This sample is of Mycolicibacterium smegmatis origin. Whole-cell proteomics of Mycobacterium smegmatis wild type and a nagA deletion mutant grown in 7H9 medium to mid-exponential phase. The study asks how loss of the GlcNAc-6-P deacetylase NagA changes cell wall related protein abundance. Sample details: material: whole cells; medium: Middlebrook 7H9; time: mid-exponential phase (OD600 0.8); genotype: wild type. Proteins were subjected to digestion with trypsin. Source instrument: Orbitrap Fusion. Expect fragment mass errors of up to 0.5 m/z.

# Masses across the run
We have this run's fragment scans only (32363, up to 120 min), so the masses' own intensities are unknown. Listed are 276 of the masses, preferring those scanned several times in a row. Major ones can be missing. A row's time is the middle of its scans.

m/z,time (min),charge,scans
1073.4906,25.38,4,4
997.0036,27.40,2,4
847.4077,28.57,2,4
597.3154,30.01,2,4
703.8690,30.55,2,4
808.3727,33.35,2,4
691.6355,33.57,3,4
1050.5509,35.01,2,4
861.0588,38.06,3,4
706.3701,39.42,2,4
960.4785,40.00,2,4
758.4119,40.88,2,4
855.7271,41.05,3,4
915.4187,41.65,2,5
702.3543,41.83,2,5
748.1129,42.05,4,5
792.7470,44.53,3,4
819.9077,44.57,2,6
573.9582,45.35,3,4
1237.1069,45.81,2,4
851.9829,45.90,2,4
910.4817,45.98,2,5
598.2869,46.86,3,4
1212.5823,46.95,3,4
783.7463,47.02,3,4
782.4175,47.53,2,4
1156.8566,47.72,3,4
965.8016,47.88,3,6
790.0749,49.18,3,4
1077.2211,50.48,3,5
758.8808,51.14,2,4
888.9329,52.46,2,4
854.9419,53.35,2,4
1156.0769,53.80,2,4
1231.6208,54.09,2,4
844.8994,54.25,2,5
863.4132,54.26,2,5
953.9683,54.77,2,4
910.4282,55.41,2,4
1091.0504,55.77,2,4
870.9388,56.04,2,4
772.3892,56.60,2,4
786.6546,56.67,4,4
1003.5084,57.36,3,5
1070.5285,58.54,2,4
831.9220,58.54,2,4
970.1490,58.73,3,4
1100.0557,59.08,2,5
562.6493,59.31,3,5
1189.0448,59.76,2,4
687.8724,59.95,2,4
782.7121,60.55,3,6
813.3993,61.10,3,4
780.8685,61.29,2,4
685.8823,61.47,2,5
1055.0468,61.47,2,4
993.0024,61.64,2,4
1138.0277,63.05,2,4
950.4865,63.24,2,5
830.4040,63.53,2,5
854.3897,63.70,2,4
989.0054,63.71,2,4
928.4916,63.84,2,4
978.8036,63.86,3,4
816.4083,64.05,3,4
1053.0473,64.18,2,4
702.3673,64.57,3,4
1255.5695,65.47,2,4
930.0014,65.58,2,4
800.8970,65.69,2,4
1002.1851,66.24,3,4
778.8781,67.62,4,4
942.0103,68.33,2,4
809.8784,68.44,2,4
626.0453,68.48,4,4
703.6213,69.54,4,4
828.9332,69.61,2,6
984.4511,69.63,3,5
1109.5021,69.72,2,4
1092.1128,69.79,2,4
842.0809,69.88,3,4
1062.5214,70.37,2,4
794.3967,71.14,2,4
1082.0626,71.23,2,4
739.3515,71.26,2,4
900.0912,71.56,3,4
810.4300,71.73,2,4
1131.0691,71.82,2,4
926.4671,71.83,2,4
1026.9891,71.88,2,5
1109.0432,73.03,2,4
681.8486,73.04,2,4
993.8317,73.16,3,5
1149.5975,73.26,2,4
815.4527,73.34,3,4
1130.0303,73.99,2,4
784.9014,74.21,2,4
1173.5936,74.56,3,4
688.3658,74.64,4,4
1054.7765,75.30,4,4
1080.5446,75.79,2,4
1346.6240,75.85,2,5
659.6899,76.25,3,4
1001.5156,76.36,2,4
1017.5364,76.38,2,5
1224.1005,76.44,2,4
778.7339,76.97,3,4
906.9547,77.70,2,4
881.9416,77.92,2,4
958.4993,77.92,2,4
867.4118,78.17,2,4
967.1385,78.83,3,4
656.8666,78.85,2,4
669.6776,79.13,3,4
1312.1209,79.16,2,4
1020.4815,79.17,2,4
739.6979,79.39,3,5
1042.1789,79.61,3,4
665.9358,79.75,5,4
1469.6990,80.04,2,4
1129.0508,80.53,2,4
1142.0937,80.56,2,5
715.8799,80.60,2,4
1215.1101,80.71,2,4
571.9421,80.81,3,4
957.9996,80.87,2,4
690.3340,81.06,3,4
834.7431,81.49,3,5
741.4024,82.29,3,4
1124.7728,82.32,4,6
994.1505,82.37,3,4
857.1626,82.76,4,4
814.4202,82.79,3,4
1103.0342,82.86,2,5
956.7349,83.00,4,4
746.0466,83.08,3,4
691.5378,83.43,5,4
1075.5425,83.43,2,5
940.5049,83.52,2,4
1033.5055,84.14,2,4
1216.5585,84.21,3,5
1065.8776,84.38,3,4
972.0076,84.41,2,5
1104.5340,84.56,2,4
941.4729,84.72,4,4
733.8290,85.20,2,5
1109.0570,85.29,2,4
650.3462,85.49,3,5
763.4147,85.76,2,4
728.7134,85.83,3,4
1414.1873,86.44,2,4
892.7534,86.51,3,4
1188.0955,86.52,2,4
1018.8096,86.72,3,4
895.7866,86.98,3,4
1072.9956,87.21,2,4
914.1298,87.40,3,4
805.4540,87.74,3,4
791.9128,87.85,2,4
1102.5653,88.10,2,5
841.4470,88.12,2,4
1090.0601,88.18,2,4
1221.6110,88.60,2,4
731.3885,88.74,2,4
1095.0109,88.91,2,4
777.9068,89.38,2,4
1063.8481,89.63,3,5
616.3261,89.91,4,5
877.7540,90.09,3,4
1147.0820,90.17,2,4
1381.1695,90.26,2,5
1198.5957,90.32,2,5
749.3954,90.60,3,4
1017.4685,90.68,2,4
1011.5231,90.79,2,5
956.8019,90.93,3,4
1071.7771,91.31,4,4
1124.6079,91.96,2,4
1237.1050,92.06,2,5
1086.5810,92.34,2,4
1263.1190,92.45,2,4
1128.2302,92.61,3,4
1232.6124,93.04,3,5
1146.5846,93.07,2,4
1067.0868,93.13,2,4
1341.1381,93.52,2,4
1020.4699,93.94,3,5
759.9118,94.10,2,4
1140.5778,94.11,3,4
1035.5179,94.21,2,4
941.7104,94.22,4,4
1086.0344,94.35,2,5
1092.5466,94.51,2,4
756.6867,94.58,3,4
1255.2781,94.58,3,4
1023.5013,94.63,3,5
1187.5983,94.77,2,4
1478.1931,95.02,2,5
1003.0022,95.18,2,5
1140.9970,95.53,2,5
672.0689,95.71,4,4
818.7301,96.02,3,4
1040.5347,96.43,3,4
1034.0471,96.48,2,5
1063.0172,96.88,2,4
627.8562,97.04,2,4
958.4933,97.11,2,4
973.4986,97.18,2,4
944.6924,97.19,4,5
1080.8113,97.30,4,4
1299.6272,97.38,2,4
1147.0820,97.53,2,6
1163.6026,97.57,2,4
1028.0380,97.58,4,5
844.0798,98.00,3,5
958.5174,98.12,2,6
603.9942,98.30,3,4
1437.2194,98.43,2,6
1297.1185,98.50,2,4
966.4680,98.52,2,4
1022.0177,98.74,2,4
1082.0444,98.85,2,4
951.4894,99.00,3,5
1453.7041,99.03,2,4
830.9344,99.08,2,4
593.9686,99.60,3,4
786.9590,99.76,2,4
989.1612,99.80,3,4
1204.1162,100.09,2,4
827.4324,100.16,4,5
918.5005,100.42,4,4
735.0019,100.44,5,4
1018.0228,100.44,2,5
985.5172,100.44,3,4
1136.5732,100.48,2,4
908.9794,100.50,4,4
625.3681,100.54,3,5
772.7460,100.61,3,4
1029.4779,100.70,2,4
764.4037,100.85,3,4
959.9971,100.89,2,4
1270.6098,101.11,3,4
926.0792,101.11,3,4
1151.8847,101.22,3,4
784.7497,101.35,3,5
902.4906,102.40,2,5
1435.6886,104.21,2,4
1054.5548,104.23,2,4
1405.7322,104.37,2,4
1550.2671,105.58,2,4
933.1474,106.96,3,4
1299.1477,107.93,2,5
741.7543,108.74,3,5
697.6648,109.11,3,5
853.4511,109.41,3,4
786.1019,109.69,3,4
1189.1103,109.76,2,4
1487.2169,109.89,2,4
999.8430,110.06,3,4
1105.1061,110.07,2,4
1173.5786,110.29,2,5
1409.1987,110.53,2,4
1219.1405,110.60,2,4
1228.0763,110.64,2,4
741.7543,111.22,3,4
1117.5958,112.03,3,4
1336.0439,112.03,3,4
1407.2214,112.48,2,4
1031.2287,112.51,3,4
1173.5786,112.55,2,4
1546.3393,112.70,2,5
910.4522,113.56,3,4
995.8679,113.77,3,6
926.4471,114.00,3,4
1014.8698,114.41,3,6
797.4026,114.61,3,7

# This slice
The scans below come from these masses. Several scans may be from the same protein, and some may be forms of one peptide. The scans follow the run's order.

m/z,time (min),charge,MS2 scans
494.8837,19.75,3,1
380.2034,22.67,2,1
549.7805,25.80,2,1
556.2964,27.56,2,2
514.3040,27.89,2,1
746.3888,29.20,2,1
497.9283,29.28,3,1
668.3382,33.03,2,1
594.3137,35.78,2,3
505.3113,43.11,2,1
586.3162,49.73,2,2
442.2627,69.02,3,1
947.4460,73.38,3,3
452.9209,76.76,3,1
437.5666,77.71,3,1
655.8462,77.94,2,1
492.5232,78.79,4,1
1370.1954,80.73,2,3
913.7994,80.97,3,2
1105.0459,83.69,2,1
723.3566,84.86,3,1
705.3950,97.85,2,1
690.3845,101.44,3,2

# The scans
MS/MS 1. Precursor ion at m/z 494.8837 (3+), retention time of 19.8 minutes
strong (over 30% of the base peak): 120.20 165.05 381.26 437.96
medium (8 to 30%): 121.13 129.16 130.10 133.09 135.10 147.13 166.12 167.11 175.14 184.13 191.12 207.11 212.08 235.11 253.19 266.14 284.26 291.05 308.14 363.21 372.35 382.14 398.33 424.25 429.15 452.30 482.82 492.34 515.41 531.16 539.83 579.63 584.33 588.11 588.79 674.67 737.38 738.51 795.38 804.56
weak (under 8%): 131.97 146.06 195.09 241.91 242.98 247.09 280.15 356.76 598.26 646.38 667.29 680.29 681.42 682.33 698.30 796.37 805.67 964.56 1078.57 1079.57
Proposed peptide: FC[Carbamidomethyl]PNC[Carbamidomethyl]GTHQPHK, probability 99%
Annotated peaks: 120.20 is immonium F, 129.16 is y1-H2O, 147.13 is y1, 191.12 is y3^2, 266.14 is y2-H2O, 280.15 is a2, 284.26 is y2, 308.14 is b2, 363.21 is y3-H2O, 381.26 is y3, 382.14 is y3 13C, 482.82 is y8^2, 492.34 is y4-NH3, 539.83 is y9^2, 646.38 is y5, 804.56 is y7, 805.67 is y7 13C, 964.56 is y8, 1078.57 is y9

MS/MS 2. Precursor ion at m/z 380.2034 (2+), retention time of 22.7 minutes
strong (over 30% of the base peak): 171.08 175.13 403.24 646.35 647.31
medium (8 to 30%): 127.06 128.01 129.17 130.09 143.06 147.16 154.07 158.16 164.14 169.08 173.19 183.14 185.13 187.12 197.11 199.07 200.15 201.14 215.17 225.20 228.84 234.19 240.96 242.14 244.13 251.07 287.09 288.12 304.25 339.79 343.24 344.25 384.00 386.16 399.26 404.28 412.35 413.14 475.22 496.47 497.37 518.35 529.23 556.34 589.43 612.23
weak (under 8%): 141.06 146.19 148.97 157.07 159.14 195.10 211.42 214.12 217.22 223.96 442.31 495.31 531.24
Proposed peptide: LGADVER, probability 99%
Annotated peaks: 143.06 is a2, 157.07 is y1-H2O, 158.16 is y1-NH3, 171.08 is b2, 175.13 is y1, 214.12 is a3, 304.25 is y2, 403.24 is y3, 404.28 is y3 13C, 518.35 is y4, 589.43 is y5, 646.35 is y6, 647.31 is y6 13C

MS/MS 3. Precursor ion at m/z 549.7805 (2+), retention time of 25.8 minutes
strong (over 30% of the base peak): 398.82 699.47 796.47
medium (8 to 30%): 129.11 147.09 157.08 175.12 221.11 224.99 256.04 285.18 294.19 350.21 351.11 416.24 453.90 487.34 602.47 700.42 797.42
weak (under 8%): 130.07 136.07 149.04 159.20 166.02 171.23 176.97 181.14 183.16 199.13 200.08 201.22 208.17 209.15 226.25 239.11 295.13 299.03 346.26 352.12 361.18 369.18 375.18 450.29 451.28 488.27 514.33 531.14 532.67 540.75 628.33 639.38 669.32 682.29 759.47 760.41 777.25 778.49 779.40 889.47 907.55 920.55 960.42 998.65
Proposed peptide: SSQPPDAAGLR, probability 99%
Annotated peaks: 147.09 is a2, 157.08 is b2-H2O, 175.12 is b2 or y1, 285.18 is b3-H2O, 350.21 is y7^2, 398.82 is y8^2, 416.24 is y4, 453.90 is y9-H2O^2, 487.34 is y5, 488.27 is y5 13C, 602.47 is y6, 682.29 is y7-NH3, 699.47 is y7, 700.42 is y7 13C, 778.49 is y8-H2O, 796.47 is y8, 797.42 is y8 13C

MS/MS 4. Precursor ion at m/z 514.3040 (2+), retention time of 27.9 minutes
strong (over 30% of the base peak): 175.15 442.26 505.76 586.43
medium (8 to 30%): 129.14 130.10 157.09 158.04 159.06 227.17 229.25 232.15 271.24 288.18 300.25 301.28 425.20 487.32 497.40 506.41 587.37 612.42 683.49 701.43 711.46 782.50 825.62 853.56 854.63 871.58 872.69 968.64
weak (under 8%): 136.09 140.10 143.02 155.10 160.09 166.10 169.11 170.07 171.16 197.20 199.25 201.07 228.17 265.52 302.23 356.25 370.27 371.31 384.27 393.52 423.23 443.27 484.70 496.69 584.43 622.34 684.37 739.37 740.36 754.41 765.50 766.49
Proposed peptide: RGIDVAVAAR, probability 99%
Annotated peaks: 129.14 is a1, 157.09 is y1-H2O, 158.04 is y1-NH3, 175.15 is y1, 197.20 is b2-NH3, 229.25 is y2-NH3, 271.24 is b5^2, 300.25 is y3-NH3, 425.20 is b4-NH3, 442.26 is b4, 443.27 is b4 13C, 487.32 is y5, 505.76 is prec-H2O^2, 584.43 is a6, 586.43 is y6, 587.37 is y6 13C, 612.42 is b6, 683.49 is a7 or y7-H2O, 701.43 is y7, 711.46 is b7, 765.50 is b8-NH3, 782.50 is b8, 853.56 is b9, 854.63 is b9 13C, 871.58 is y9, 872.69 is y9 13C

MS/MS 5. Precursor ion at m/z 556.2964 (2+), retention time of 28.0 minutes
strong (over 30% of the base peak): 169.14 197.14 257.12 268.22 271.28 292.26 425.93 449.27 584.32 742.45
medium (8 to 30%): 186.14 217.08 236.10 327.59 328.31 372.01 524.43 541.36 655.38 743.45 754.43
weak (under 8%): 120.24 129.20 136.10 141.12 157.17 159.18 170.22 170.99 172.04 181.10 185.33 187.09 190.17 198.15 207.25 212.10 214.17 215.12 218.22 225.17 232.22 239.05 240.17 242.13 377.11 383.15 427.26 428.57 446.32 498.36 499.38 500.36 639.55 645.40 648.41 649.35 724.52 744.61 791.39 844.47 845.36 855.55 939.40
Proposed peptide: ANALPAQDVGR, probability 99%
Annotated peaks: 157.17 is y1-H2O, 169.14 is b2-NH3, 186.14 is b2, 214.17 is y2-H2O, 215.12 is y2-NH3, 232.22 is y2, 239.05 is b3-H2O, 240.17 is b3-NH3, 257.12 is b3, 372.01 is y7^2, 446.32 is y4, 449.27 is b5-H2O, 645.40 is y6, 648.41 is b7-H2O, 649.35 is b7-NH3, 724.52 is y7-H2O, 742.45 is y7, 743.45 is y7 13C, 855.55 is y8

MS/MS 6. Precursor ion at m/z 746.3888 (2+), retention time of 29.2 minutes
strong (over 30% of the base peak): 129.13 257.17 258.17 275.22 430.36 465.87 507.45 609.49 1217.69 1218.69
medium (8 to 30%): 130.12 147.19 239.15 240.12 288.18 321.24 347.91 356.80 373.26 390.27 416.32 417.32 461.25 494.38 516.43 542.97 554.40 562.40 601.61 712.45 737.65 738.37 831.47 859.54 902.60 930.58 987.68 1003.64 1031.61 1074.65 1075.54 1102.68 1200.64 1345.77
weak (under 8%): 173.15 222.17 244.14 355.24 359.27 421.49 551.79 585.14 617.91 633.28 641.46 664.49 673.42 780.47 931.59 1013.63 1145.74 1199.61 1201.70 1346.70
Proposed peptide: RLFHSAFATADQK, probability 99%
Annotated peaks: 129.13 is a1 or y1-H2O, 147.19 is y1, 257.17 is y2-H2O, 258.17 is y2-NH3, 275.22 is y2, 356.80 is b6^2, 373.26 is y3-NH3, 390.27 is y3, 417.32 is b3, 430.36 is b7^2, 461.25 is y4, 465.87 is b8^2, 516.43 is b9^2, 551.79 is b10^2, 554.40 is b4, 562.40 is y5, 609.49 is b11^2, 633.28 is y6, 641.46 is b5, 673.42 is b12^2, 712.45 is b6, 737.65 is prec-H2O^2, 780.47 is y7, 859.54 is b7, 902.60 is a8, 930.58 is b8, 931.59 is b8 13C, 1003.64 is a9, 1013.63 is b9-H2O, 1031.61 is b9, 1074.65 is a10, 1102.68 is b10, 1199.61 is b11-H2O, 1200.64 is b11-NH3, 1201.70 is b11-NH3 13C, 1217.69 is b11, 1218.69 is b11 13C, 1345.77 is b12, 1346.70 is b12 13C

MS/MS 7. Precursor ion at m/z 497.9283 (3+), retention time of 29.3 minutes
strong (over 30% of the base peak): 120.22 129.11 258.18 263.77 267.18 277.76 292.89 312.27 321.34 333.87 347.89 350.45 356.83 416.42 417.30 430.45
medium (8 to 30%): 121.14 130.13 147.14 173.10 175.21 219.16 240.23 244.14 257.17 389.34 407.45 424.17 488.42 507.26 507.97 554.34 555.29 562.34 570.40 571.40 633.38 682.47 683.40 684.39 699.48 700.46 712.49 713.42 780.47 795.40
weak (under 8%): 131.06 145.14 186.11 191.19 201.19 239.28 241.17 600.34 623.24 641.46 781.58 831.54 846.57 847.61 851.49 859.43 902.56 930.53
The same neutral mass as scan 6, at another charge and at about the same time. The peaks in common include that scan's b6^2, b7, b7^2, b8, y1, y5, y6 and y7.
Proposed peptide: RLFHSAFATADQK, probability 99%
Annotated peaks: 120.22 is immonium F, 129.11 is a1 or y1-H2O, 147.14 is y1, 257.17 is y2-H2O, 277.76 is b4^2, 321.34 is b5^2, 347.89 is b6-H2O^2, 356.83 is b6^2, 389.34 is a3, 417.30 is b3, 430.45 is b7^2, 507.26 is b9-H2O^2, 554.34 is b4, 555.29 is b4 13C, 562.34 is y5, 600.34 is b11-H2O^2, 623.24 is b5-H2O, 633.38 is y6, 641.46 is b5, 712.49 is b6, 780.47 is y7, 781.58 is y7 13C, 851.49 is y8, 859.43 is b7, 930.53 is b8

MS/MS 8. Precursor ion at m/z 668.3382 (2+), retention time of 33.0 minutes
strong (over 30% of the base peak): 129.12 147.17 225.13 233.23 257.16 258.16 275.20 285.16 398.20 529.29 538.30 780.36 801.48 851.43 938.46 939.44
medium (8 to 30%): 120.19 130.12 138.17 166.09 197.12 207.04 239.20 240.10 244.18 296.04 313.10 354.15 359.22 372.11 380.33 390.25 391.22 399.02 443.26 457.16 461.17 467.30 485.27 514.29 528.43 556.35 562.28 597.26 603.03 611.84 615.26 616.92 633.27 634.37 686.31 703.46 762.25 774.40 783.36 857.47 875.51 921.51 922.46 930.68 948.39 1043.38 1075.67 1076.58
Compared with scan 6, the neutral mass is about 156.10 Da lighter. Shared peaks include that scan's y1, y2, y3, y4, y5, y6 and y7. Moved by the same mass: that scan's b4 to 398.20 (b3 here), b5 to 485.27 (b4 here), b6 to 556.35 (b5 here), b7 to 703.46 (b6 here), b8 to 774.40 (b7 here).
Proposed peptide: LFHSAFATADQK, probability 99%
Annotated peaks: 120.19 is immonium F, 129.12 is y1-H2O, 147.17 is y1, 233.23 is a2, 257.16 is y2-H2O, 258.16 is y2-NH3, 275.20 is y2, 390.25 is y3, 398.20 is b3, 399.02 is b3 13C, 443.26 is y4-H2O, 461.17 is y4, 467.30 is b4-H2O, 485.27 is b4, 538.30 is b5-H2O or y10^2, 556.35 is b5, 562.28 is y5, 611.84 is y11^2, 633.27 is y6, 634.37 is y6 13C, 703.46 is b6, 774.40 is b7, 780.36 is y7, 851.43 is y8, 857.47 is b8-H2O, 875.51 is b8, 938.46 is y9, 939.44 is y9 13C, 1075.67 is y10, 1076.58 is y10 13C

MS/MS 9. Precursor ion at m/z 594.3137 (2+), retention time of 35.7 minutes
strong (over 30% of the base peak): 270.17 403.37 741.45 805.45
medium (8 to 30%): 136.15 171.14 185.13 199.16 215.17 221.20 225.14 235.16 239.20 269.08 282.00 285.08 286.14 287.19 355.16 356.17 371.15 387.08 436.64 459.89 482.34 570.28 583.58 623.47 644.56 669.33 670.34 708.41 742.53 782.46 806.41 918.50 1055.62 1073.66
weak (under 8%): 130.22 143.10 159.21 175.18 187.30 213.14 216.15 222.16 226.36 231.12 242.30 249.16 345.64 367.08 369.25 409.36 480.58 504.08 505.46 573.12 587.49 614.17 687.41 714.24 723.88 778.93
Proposed peptide: LGVLPGM[Oxidation]GGSQR, probability 99%
Annotated peaks: 143.10 is a2, 171.14 is b2, 175.18 is y1, 242.30 is a3, 270.17 is b3, 286.14 is y2-NH3, 403.37 is y8^2, 459.89 is y9^2, 708.41 is y7, 741.45 is b8, 742.53 is b8 13C, 805.45 is y8, 806.41 is y8 13C, 918.50 is y9

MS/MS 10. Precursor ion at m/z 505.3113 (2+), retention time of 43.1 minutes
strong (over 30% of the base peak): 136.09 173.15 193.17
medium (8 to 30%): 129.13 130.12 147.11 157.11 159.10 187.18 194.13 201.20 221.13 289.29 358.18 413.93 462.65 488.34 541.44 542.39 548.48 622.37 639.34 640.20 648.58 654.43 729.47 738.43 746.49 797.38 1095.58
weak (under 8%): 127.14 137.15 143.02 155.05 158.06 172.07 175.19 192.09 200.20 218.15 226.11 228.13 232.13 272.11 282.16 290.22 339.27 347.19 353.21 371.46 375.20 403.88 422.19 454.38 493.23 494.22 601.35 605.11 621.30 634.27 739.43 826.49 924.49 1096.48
Proposed peptide: VGAQIGIVPR, probability 90%
Annotated peaks: 129.13 is a2, 157.11 is b2, 175.19 is y1, 200.20 is a3, 228.13 is b3, 272.11 is y2, 339.27 is b4-NH3, 353.21 is y3-H2O, 541.44 is y5, 621.30 is b7-H2O, 622.37 is b7-NH3, 639.34 is b7, 654.43 is y6, 738.43 is b8, 739.43 is b8 13C

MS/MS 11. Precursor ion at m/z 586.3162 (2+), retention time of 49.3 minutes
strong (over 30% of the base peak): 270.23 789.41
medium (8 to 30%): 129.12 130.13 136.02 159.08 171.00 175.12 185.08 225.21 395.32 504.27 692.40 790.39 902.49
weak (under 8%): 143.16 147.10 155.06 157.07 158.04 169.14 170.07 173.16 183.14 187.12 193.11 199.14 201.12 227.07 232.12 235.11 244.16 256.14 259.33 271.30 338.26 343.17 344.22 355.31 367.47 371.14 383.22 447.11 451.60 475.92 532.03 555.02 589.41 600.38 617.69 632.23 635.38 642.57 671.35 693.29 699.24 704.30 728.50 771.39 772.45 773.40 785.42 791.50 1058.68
Compared with scan 9, the neutral mass is about 16.00 Da lighter. Recurring here: scan 9's b2, b3 and y1. Moved by the same mass, divided by the ion's charge: that scan's y7 to 692.40, y8 to 789.41, y8^2 to 395.32, y9 to 902.49.
Proposed peptide: LGVLPGMGGSQR, probability 99%
Annotated peaks: 143.16 is a2, 157.07 is y1-H2O, 158.04 is y1-NH3, 171.00 is b2, 175.12 is y1, 270.23 is b3, 355.31 is a4, 383.22 is b4, 395.32 is y8^2, 504.27 is y5, 635.38 is y6, 692.40 is y7, 693.29 is y7 13C, 771.39 is y8-H2O, 772.45 is y8-NH3, 789.41 is y8, 790.39 is y8 13C, 902.49 is y9, 1058.68 is y11

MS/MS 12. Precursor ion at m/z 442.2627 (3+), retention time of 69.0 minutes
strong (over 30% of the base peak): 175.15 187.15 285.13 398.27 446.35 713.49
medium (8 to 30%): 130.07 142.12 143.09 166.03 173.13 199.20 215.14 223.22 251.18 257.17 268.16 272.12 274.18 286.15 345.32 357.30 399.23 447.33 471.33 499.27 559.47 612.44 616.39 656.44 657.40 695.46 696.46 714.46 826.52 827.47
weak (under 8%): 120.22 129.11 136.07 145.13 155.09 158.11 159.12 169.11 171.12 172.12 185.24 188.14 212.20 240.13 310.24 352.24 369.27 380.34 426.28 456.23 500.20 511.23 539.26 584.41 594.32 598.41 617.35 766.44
Proposed peptide: TIFHLPGLTAVR, probability 99%
Annotated peaks: 120.22 is immonium F, 158.11 is y1-NH3, 173.13 is y3^2, 175.15 is y1, 187.15 is a2, 215.14 is b2, 257.17 is y2-NH3, 274.18 is y2, 345.32 is y3, 357.30 is y7^2, 446.35 is y4, 447.33 is y4 13C, 471.33 is a4, 499.27 is b4, 500.20 is b4 13C, 559.47 is y5, 584.41 is a5, 594.32 is b5-H2O, 598.41 is y6-H2O, 612.44 is b5 or y11^2, 616.39 is y6, 617.35 is y6 13C, 695.46 is y7-H2O, 696.46 is y7-H2O 13C, 713.49 is y7, 714.46 is y7 13C, 766.44 is b7, 826.52 is y8, 827.47 is y8 13C

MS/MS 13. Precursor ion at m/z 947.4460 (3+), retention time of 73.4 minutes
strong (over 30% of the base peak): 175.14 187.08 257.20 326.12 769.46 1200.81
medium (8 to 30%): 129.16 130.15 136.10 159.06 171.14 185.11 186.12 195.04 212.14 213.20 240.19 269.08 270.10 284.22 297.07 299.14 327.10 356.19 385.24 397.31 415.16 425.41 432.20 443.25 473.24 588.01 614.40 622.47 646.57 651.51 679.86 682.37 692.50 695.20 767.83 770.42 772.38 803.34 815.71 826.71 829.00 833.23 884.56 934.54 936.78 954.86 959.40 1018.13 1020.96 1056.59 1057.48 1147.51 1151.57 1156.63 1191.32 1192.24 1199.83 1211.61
Proposed peptide: AGGVSAPPYDSFNLGDHVGDDPAAVAANR, probability 90%
Annotated peaks: 129.16 is b2, 136.10 is immonium Y, 175.14 is y1, 257.20 is a4, 385.24 is y8^2, 443.25 is b6, 679.86 is b14-H2O^2, 769.46 is y8, 770.42 is y8 13C, 884.56 is y9, 1020.96 is y20^2, 1056.59 is y11, 1057.48 is y11 13C, 1199.83 is y23^2

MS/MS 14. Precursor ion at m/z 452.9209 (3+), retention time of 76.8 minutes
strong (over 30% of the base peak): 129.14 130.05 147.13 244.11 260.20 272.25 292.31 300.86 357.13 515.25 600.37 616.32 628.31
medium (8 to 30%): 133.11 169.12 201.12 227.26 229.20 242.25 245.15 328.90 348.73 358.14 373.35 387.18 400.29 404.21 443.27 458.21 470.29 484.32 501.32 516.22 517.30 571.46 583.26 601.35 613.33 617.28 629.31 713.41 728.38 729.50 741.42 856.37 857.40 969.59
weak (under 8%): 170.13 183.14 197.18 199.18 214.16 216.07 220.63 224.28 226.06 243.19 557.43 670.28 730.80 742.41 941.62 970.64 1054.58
Proposed peptide: GADRDLLDQLLK, probability 99%
Annotated peaks: 129.14 is b2 or y1-H2O, 147.13 is y1, 216.07 is a3, 226.06 is b3-H2O, 242.25 is y2-H2O, 244.11 is b3, 260.20 is y2, 373.35 is y3, 400.29 is b4, 470.29 is y8-H2O^2, 484.32 is y4-NH3 or b9-NH3^2, 501.32 is y4, 515.25 is b5, 516.22 is b5 13C, 557.43 is y9^2, 616.32 is y5, 617.28 is y5 13C, 628.31 is b6, 629.31 is b6 13C, 741.42 is b7, 742.41 is b7 13C, 856.37 is b8, 857.40 is b8 13C

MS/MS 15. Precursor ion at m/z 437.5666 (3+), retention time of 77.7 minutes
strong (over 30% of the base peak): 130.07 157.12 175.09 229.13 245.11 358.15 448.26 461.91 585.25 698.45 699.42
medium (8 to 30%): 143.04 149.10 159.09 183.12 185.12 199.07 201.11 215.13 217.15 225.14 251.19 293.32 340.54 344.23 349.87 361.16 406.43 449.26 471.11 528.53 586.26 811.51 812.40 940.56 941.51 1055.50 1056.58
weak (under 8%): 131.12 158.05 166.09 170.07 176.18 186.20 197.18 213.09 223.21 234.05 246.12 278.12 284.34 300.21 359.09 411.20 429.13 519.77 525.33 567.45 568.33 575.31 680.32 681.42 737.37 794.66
Proposed peptide: AALDEILHSWR, probability 99%
Annotated peaks: 143.04 is b2, 157.12 is y1-H2O, 159.09 is immonium W, 175.09 is y1, 293.32 is y4^2, 344.23 is y2-NH3, 349.87 is y5^2, 361.16 is y2, 406.43 is y6^2, 448.26 is y3, 449.26 is y3 13C, 461.91 is y7-H2O^2, 471.11 is y7^2, 528.53 is y8^2, 568.33 is y4-NH3, 585.25 is y4, 586.26 is y4 13C, 680.32 is y5-H2O, 681.42 is y5-NH3, 698.45 is y5, 699.42 is y5 13C, 811.51 is y6, 812.40 is y6 13C, 940.56 is y7, 941.51 is y7 13C, 1055.50 is y8, 1056.58 is y8 13C

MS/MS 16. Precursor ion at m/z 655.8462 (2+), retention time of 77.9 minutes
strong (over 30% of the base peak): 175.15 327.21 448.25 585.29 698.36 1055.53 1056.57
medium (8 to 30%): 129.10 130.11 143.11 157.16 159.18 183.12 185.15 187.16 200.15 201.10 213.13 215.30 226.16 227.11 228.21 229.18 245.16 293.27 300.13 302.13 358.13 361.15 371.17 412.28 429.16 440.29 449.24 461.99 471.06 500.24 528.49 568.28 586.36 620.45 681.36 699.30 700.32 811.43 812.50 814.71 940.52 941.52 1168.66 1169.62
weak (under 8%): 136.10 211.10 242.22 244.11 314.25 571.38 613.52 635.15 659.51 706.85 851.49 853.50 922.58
The same neutral mass as scan 15, at another charge and at about the same time. The peaks in common include that scan's y2, y3, y4, y5, y6, y7, y8 and y8^2.
Proposed peptide: AALDEILHSWR, probability 99%
Annotated peaks: 143.11 is b2, 157.16 is y1-H2O, 159.18 is immonium W, 175.15 is y1, 228.21 is a3, 361.15 is y2, 371.17 is b4, 448.25 is y3, 449.24 is y3 13C, 500.24 is b5, 528.49 is y8^2, 568.28 is y4-NH3, 585.29 is y4, 586.36 is y4 13C, 613.52 is b6, 620.45 is y10^2, 681.36 is y5-NH3, 698.36 is y5, 699.30 is y5 13C, 811.43 is y6, 812.50 is y6 13C, 940.52 is y7, 941.52 is y7 13C, 1055.53 is y8, 1168.66 is y9, 1169.62 is y9 13C

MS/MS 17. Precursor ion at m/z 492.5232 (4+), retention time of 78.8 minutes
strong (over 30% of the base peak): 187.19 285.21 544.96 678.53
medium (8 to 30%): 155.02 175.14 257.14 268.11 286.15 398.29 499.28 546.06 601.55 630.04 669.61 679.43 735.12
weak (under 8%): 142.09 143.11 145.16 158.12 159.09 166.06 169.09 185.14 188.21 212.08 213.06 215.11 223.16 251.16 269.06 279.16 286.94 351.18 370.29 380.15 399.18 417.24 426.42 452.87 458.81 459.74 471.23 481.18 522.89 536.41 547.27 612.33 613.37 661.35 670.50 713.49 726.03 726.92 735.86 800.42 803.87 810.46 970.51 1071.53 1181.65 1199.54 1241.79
Compared with scan 12, the neutral mass is about 642.30 Da heavier. Shared peaks include that scan's b2, b4 and y1. Shifted by that mass, divided by the ion's charge: scan 12's y7^2 to 678.53 (y12^2 here).
Proposed peptide: TIFHLPGLTAVRDELER, probability 99%
Annotated peaks: 158.12 is y1-NH3, 175.14 is y1, 187.19 is a2, 215.11 is b2, 417.24 is y3, 458.81 is y7^2, 471.23 is a4, 499.28 is b4, 544.96 is y9^2, 601.55 is y10^2, 612.33 is b5, 630.04 is y11^2, 661.35 is y5, 669.61 is y12-H2O^2, 678.53 is y12^2, 735.12 is y13^2, 800.42 is y6-NH3, 970.51 is y8-NH3, 1071.53 is y9-NH3

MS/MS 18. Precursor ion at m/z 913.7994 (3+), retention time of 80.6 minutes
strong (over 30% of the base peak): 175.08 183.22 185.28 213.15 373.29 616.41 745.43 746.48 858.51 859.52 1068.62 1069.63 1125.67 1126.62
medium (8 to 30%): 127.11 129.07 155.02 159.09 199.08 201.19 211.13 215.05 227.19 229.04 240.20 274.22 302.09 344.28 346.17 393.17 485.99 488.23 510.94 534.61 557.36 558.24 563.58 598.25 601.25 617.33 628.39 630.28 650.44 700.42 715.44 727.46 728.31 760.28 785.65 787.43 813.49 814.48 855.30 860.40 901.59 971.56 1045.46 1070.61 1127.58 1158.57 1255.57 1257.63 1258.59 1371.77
Proposed peptide: LVGATAHYVTEDLDEGPIIEQDVVR, probability 99%
Annotated peaks: 175.08 is y1, 185.28 is a2, 213.15 is b2, 274.22 is y2, 373.29 is y3, 488.23 is y4, 563.58 is y10^2, 616.41 is y5, 617.33 is y5 13C, 650.44 is b7, 727.46 is y6-H2O, 745.43 is y6, 746.48 is y6 13C, 813.49 is b8, 858.51 is y7, 859.52 is y7 13C, 971.56 is y8, 1045.46 is y18^2, 1068.62 is y9, 1125.67 is y10, 1257.63 is b12, 1258.59 is b12 13C

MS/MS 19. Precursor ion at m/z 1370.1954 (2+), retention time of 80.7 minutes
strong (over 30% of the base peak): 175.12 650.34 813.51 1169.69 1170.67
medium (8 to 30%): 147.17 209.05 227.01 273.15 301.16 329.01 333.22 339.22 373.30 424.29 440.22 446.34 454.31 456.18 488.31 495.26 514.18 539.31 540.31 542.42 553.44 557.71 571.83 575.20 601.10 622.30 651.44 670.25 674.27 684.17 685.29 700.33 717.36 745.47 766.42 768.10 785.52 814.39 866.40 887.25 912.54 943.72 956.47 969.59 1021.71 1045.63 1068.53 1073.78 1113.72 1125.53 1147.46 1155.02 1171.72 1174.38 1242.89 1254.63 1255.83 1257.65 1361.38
The same neutral mass as scan 18, in a different charge state and at about the same time. Shared peaks include that scan's b8, b12, y1, y3, y4, y6, y9 and y18^2.
Proposed peptide: LVGATAHYVTEDLDEGPIIEQDVVR, probability 99%
Annotated peaks: 175.12 is y1, 373.30 is y3, 424.29 is b5-H2O, 488.31 is y4, 495.26 is b6-H2O, 622.30 is a7, 650.34 is b7, 651.44 is b7 13C, 745.47 is y6, 785.52 is a8, 813.51 is b8, 814.39 is b8 13C, 912.54 is b9, 1045.63 is y18^2, 1068.53 is y9, 1125.53 is y10 or b11-NH3, 1254.63 is y11, 1255.83 is y11 13C, 1257.65 is b12, 1361.38 is prec-H2O^2

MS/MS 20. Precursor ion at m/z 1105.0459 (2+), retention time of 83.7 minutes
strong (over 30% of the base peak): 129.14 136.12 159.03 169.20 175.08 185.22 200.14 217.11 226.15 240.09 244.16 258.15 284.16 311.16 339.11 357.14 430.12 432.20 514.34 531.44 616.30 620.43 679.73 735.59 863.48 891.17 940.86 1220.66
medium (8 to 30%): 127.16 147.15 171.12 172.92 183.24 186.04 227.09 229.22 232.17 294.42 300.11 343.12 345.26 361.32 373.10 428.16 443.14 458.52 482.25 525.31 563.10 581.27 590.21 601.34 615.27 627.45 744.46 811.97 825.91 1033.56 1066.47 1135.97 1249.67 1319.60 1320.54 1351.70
Proposed peptide: EQVAGPFEMDFTLTEAAKPK, probability 99%
Annotated peaks: 129.14 is y1-H2O, 147.15 is y1, 226.15 is y2-H2O, 240.09 is b2-H2O, 244.16 is y2, 258.15 is b2, 339.11 is b3-H2O, 357.14 is b3, 428.16 is b4, 443.14 is y4, 514.34 is y5, 744.46 is y7, 1220.66 is y11, 1351.70 is y12

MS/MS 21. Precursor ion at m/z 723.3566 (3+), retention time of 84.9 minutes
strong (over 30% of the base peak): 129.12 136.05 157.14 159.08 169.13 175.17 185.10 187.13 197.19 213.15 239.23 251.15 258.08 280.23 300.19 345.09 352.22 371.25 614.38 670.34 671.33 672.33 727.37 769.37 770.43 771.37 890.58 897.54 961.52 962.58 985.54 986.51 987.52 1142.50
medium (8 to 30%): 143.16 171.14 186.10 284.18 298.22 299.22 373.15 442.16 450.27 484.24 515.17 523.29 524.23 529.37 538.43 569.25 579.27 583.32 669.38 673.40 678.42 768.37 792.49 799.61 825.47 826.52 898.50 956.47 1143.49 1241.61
Proposed peptide: LADAVSADAIVWMNQVHGDR, probability 99%
Annotated peaks: 157.14 is a2 or y1-H2O, 159.08 is immonium W, 175.17 is y1, 185.10 is b2, 300.19 is b3, 371.25 is b4, 484.24 is y4, 529.37 is a6, 583.32 is y5, 825.47 is y7, 956.47 is y8, 1142.50 is y9, 1143.49 is y9 13C, 1241.61 is y10

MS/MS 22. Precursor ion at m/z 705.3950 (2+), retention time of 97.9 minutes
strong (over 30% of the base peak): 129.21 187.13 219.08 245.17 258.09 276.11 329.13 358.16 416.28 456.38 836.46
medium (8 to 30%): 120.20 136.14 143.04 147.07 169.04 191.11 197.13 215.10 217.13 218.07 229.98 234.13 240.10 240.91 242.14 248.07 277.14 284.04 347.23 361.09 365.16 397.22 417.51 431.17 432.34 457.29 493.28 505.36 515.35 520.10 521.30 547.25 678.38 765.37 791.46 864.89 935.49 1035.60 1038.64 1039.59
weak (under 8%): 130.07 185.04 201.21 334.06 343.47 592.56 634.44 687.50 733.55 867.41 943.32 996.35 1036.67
Proposed peptide: AFGVPFIYVPATK, probability 99%
Annotated peaks: 120.20 is immonium F, 136.14 is immonium Y, 147.07 is y1, 191.11 is a2, 201.21 is b2-H2O, 219.08 is b2, 248.07 is y2 or a3, 258.09 is b3-H2O, 276.11 is b3, 347.23 is a4, 416.28 is y4, 515.35 is y5, 678.38 is y6, 791.46 is y7, 867.41 is a8, 1035.60 is y9, 1036.67 is y9 13C

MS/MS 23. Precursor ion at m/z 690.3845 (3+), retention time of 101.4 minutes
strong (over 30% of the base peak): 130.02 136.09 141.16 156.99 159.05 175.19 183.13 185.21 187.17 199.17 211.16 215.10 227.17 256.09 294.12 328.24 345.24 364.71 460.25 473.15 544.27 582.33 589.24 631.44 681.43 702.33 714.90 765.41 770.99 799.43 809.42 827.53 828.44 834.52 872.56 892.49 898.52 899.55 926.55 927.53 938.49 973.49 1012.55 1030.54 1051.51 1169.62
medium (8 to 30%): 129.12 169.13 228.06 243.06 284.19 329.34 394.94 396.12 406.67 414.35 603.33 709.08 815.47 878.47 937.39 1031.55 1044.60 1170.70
Proposed peptide: VDRPYPVVIGTGLLEDLGR, probability 99%
Annotated peaks: 136.09 is immonium Y, 175.19 is y1, 187.17 is a2, 215.10 is b2, 345.24 is y3, 364.71 is b6^2, 414.35 is b7^2, 460.25 is y4, 589.24 is y5, 603.33 is a5, 631.44 is b5, 702.33 is y6, 809.42 is b7-H2O, 815.47 is y7, 827.53 is b7, 828.44 is b7 13C, 872.56 is y8, 926.55 is b8, 927.53 is b8 13C, 973.49 is y9, 1030.54 is y10, 1031.55 is y10 13C

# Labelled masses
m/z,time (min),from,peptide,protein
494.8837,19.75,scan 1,FC[Carbamidomethyl]PNC[Carbamidomethyl]GTHQPHK,rpmG1
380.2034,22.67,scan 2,LGADVER,purU
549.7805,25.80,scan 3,SSQPPDAAGLR,Clavaldehyde dehydrogenase (A0R1G3)
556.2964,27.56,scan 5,ANALPAQDVGR,purU
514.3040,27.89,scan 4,RGIDVAVAAR,Clavaldehyde dehydrogenase (A0R1G3)
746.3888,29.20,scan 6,RLFHSAFATADQK,Probable enoyl-CoA hydratase echA8 (A0R2Y5)
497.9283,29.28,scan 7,RLFHSAFATADQK,Probable enoyl-CoA hydratase echA8 (A0R2Y5)
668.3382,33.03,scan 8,LFHSAFATADQK,Probable enoyl-CoA hydratase echA8 (A0R2Y5)
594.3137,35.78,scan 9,LGVLPGM[Oxidation]GGSQR,Probable enoyl-CoA hydratase echA8 (A0R2Y5)
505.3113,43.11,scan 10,VGAQIGIVPR,Purine nucleoside phosphorylase (A0R010)
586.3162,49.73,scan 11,LGVLPGMGGSQR,Probable enoyl-CoA hydratase echA8 (A0R2Y5)
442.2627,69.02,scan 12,TIFHLPGLTAVR,purU
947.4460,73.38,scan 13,AGGVSAPPYDSFNLGDHVGDDPAAVAANR,Purine nucleoside phosphorylase (A0R010)
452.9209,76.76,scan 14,GADRDLLDQLLK,Clavaldehyde dehydrogenase (A0R1G3)
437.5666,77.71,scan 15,AALDEILHSWR,Clavaldehyde dehydrogenase (A0R1G3)
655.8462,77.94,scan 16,AALDEILHSWR,Clavaldehyde dehydrogenase (A0R1G3)
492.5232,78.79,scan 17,TIFHLPGLTAVRDELER,purU
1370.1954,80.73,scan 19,LVGATAHYVTEDLDEGPIIEQDVVR,purU
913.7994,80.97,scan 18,LVGATAHYVTEDLDEGPIIEQDVVR,purU
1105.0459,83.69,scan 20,EQVAGPFEMDFTLTEAAKPK,purU
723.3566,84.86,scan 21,LADAVSADAIVWMNQVHGDR,Purine nucleoside phosphorylase (A0R010)
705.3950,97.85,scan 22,AFGVPFIYVPATK,purU
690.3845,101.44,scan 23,VDRPYPVVIGTGLLEDLGR,aroB

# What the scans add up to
- Scans 2, 5, 12, 17, 18, 19, 20 and 22: 7 peptides of Formyltetrahydrofolate deformylase (purU, I7FIK2). These scans cover residues 55-65, 110-126, 130-149, 194-206, 275-299 and 312-318 of its 343 residues.
- Scans 3, 4, 14, 15 and 16: 4 peptides of Clavaldehyde dehydrogenase (MSMEG_4742, A0R1G3). These scans cover residues 2-12, 33-42, 157-167 and 191-202 of its 258 residues.
- Scans 6, 7, 8, 9 and 11: 3 peptides of Probable enoyl-CoA hydratase echA8 (MSMEG_5277, A0R2Y5). These scans cover residues 135-146 and 229-241 of its 258 residues.
- Scans 10, 13 and 21: 3 peptides of Purine nucleoside phosphorylase (MSMEG_4221, A0R010). These scans cover residues 13-41, 44-63 and 118-127 of its 237 residues.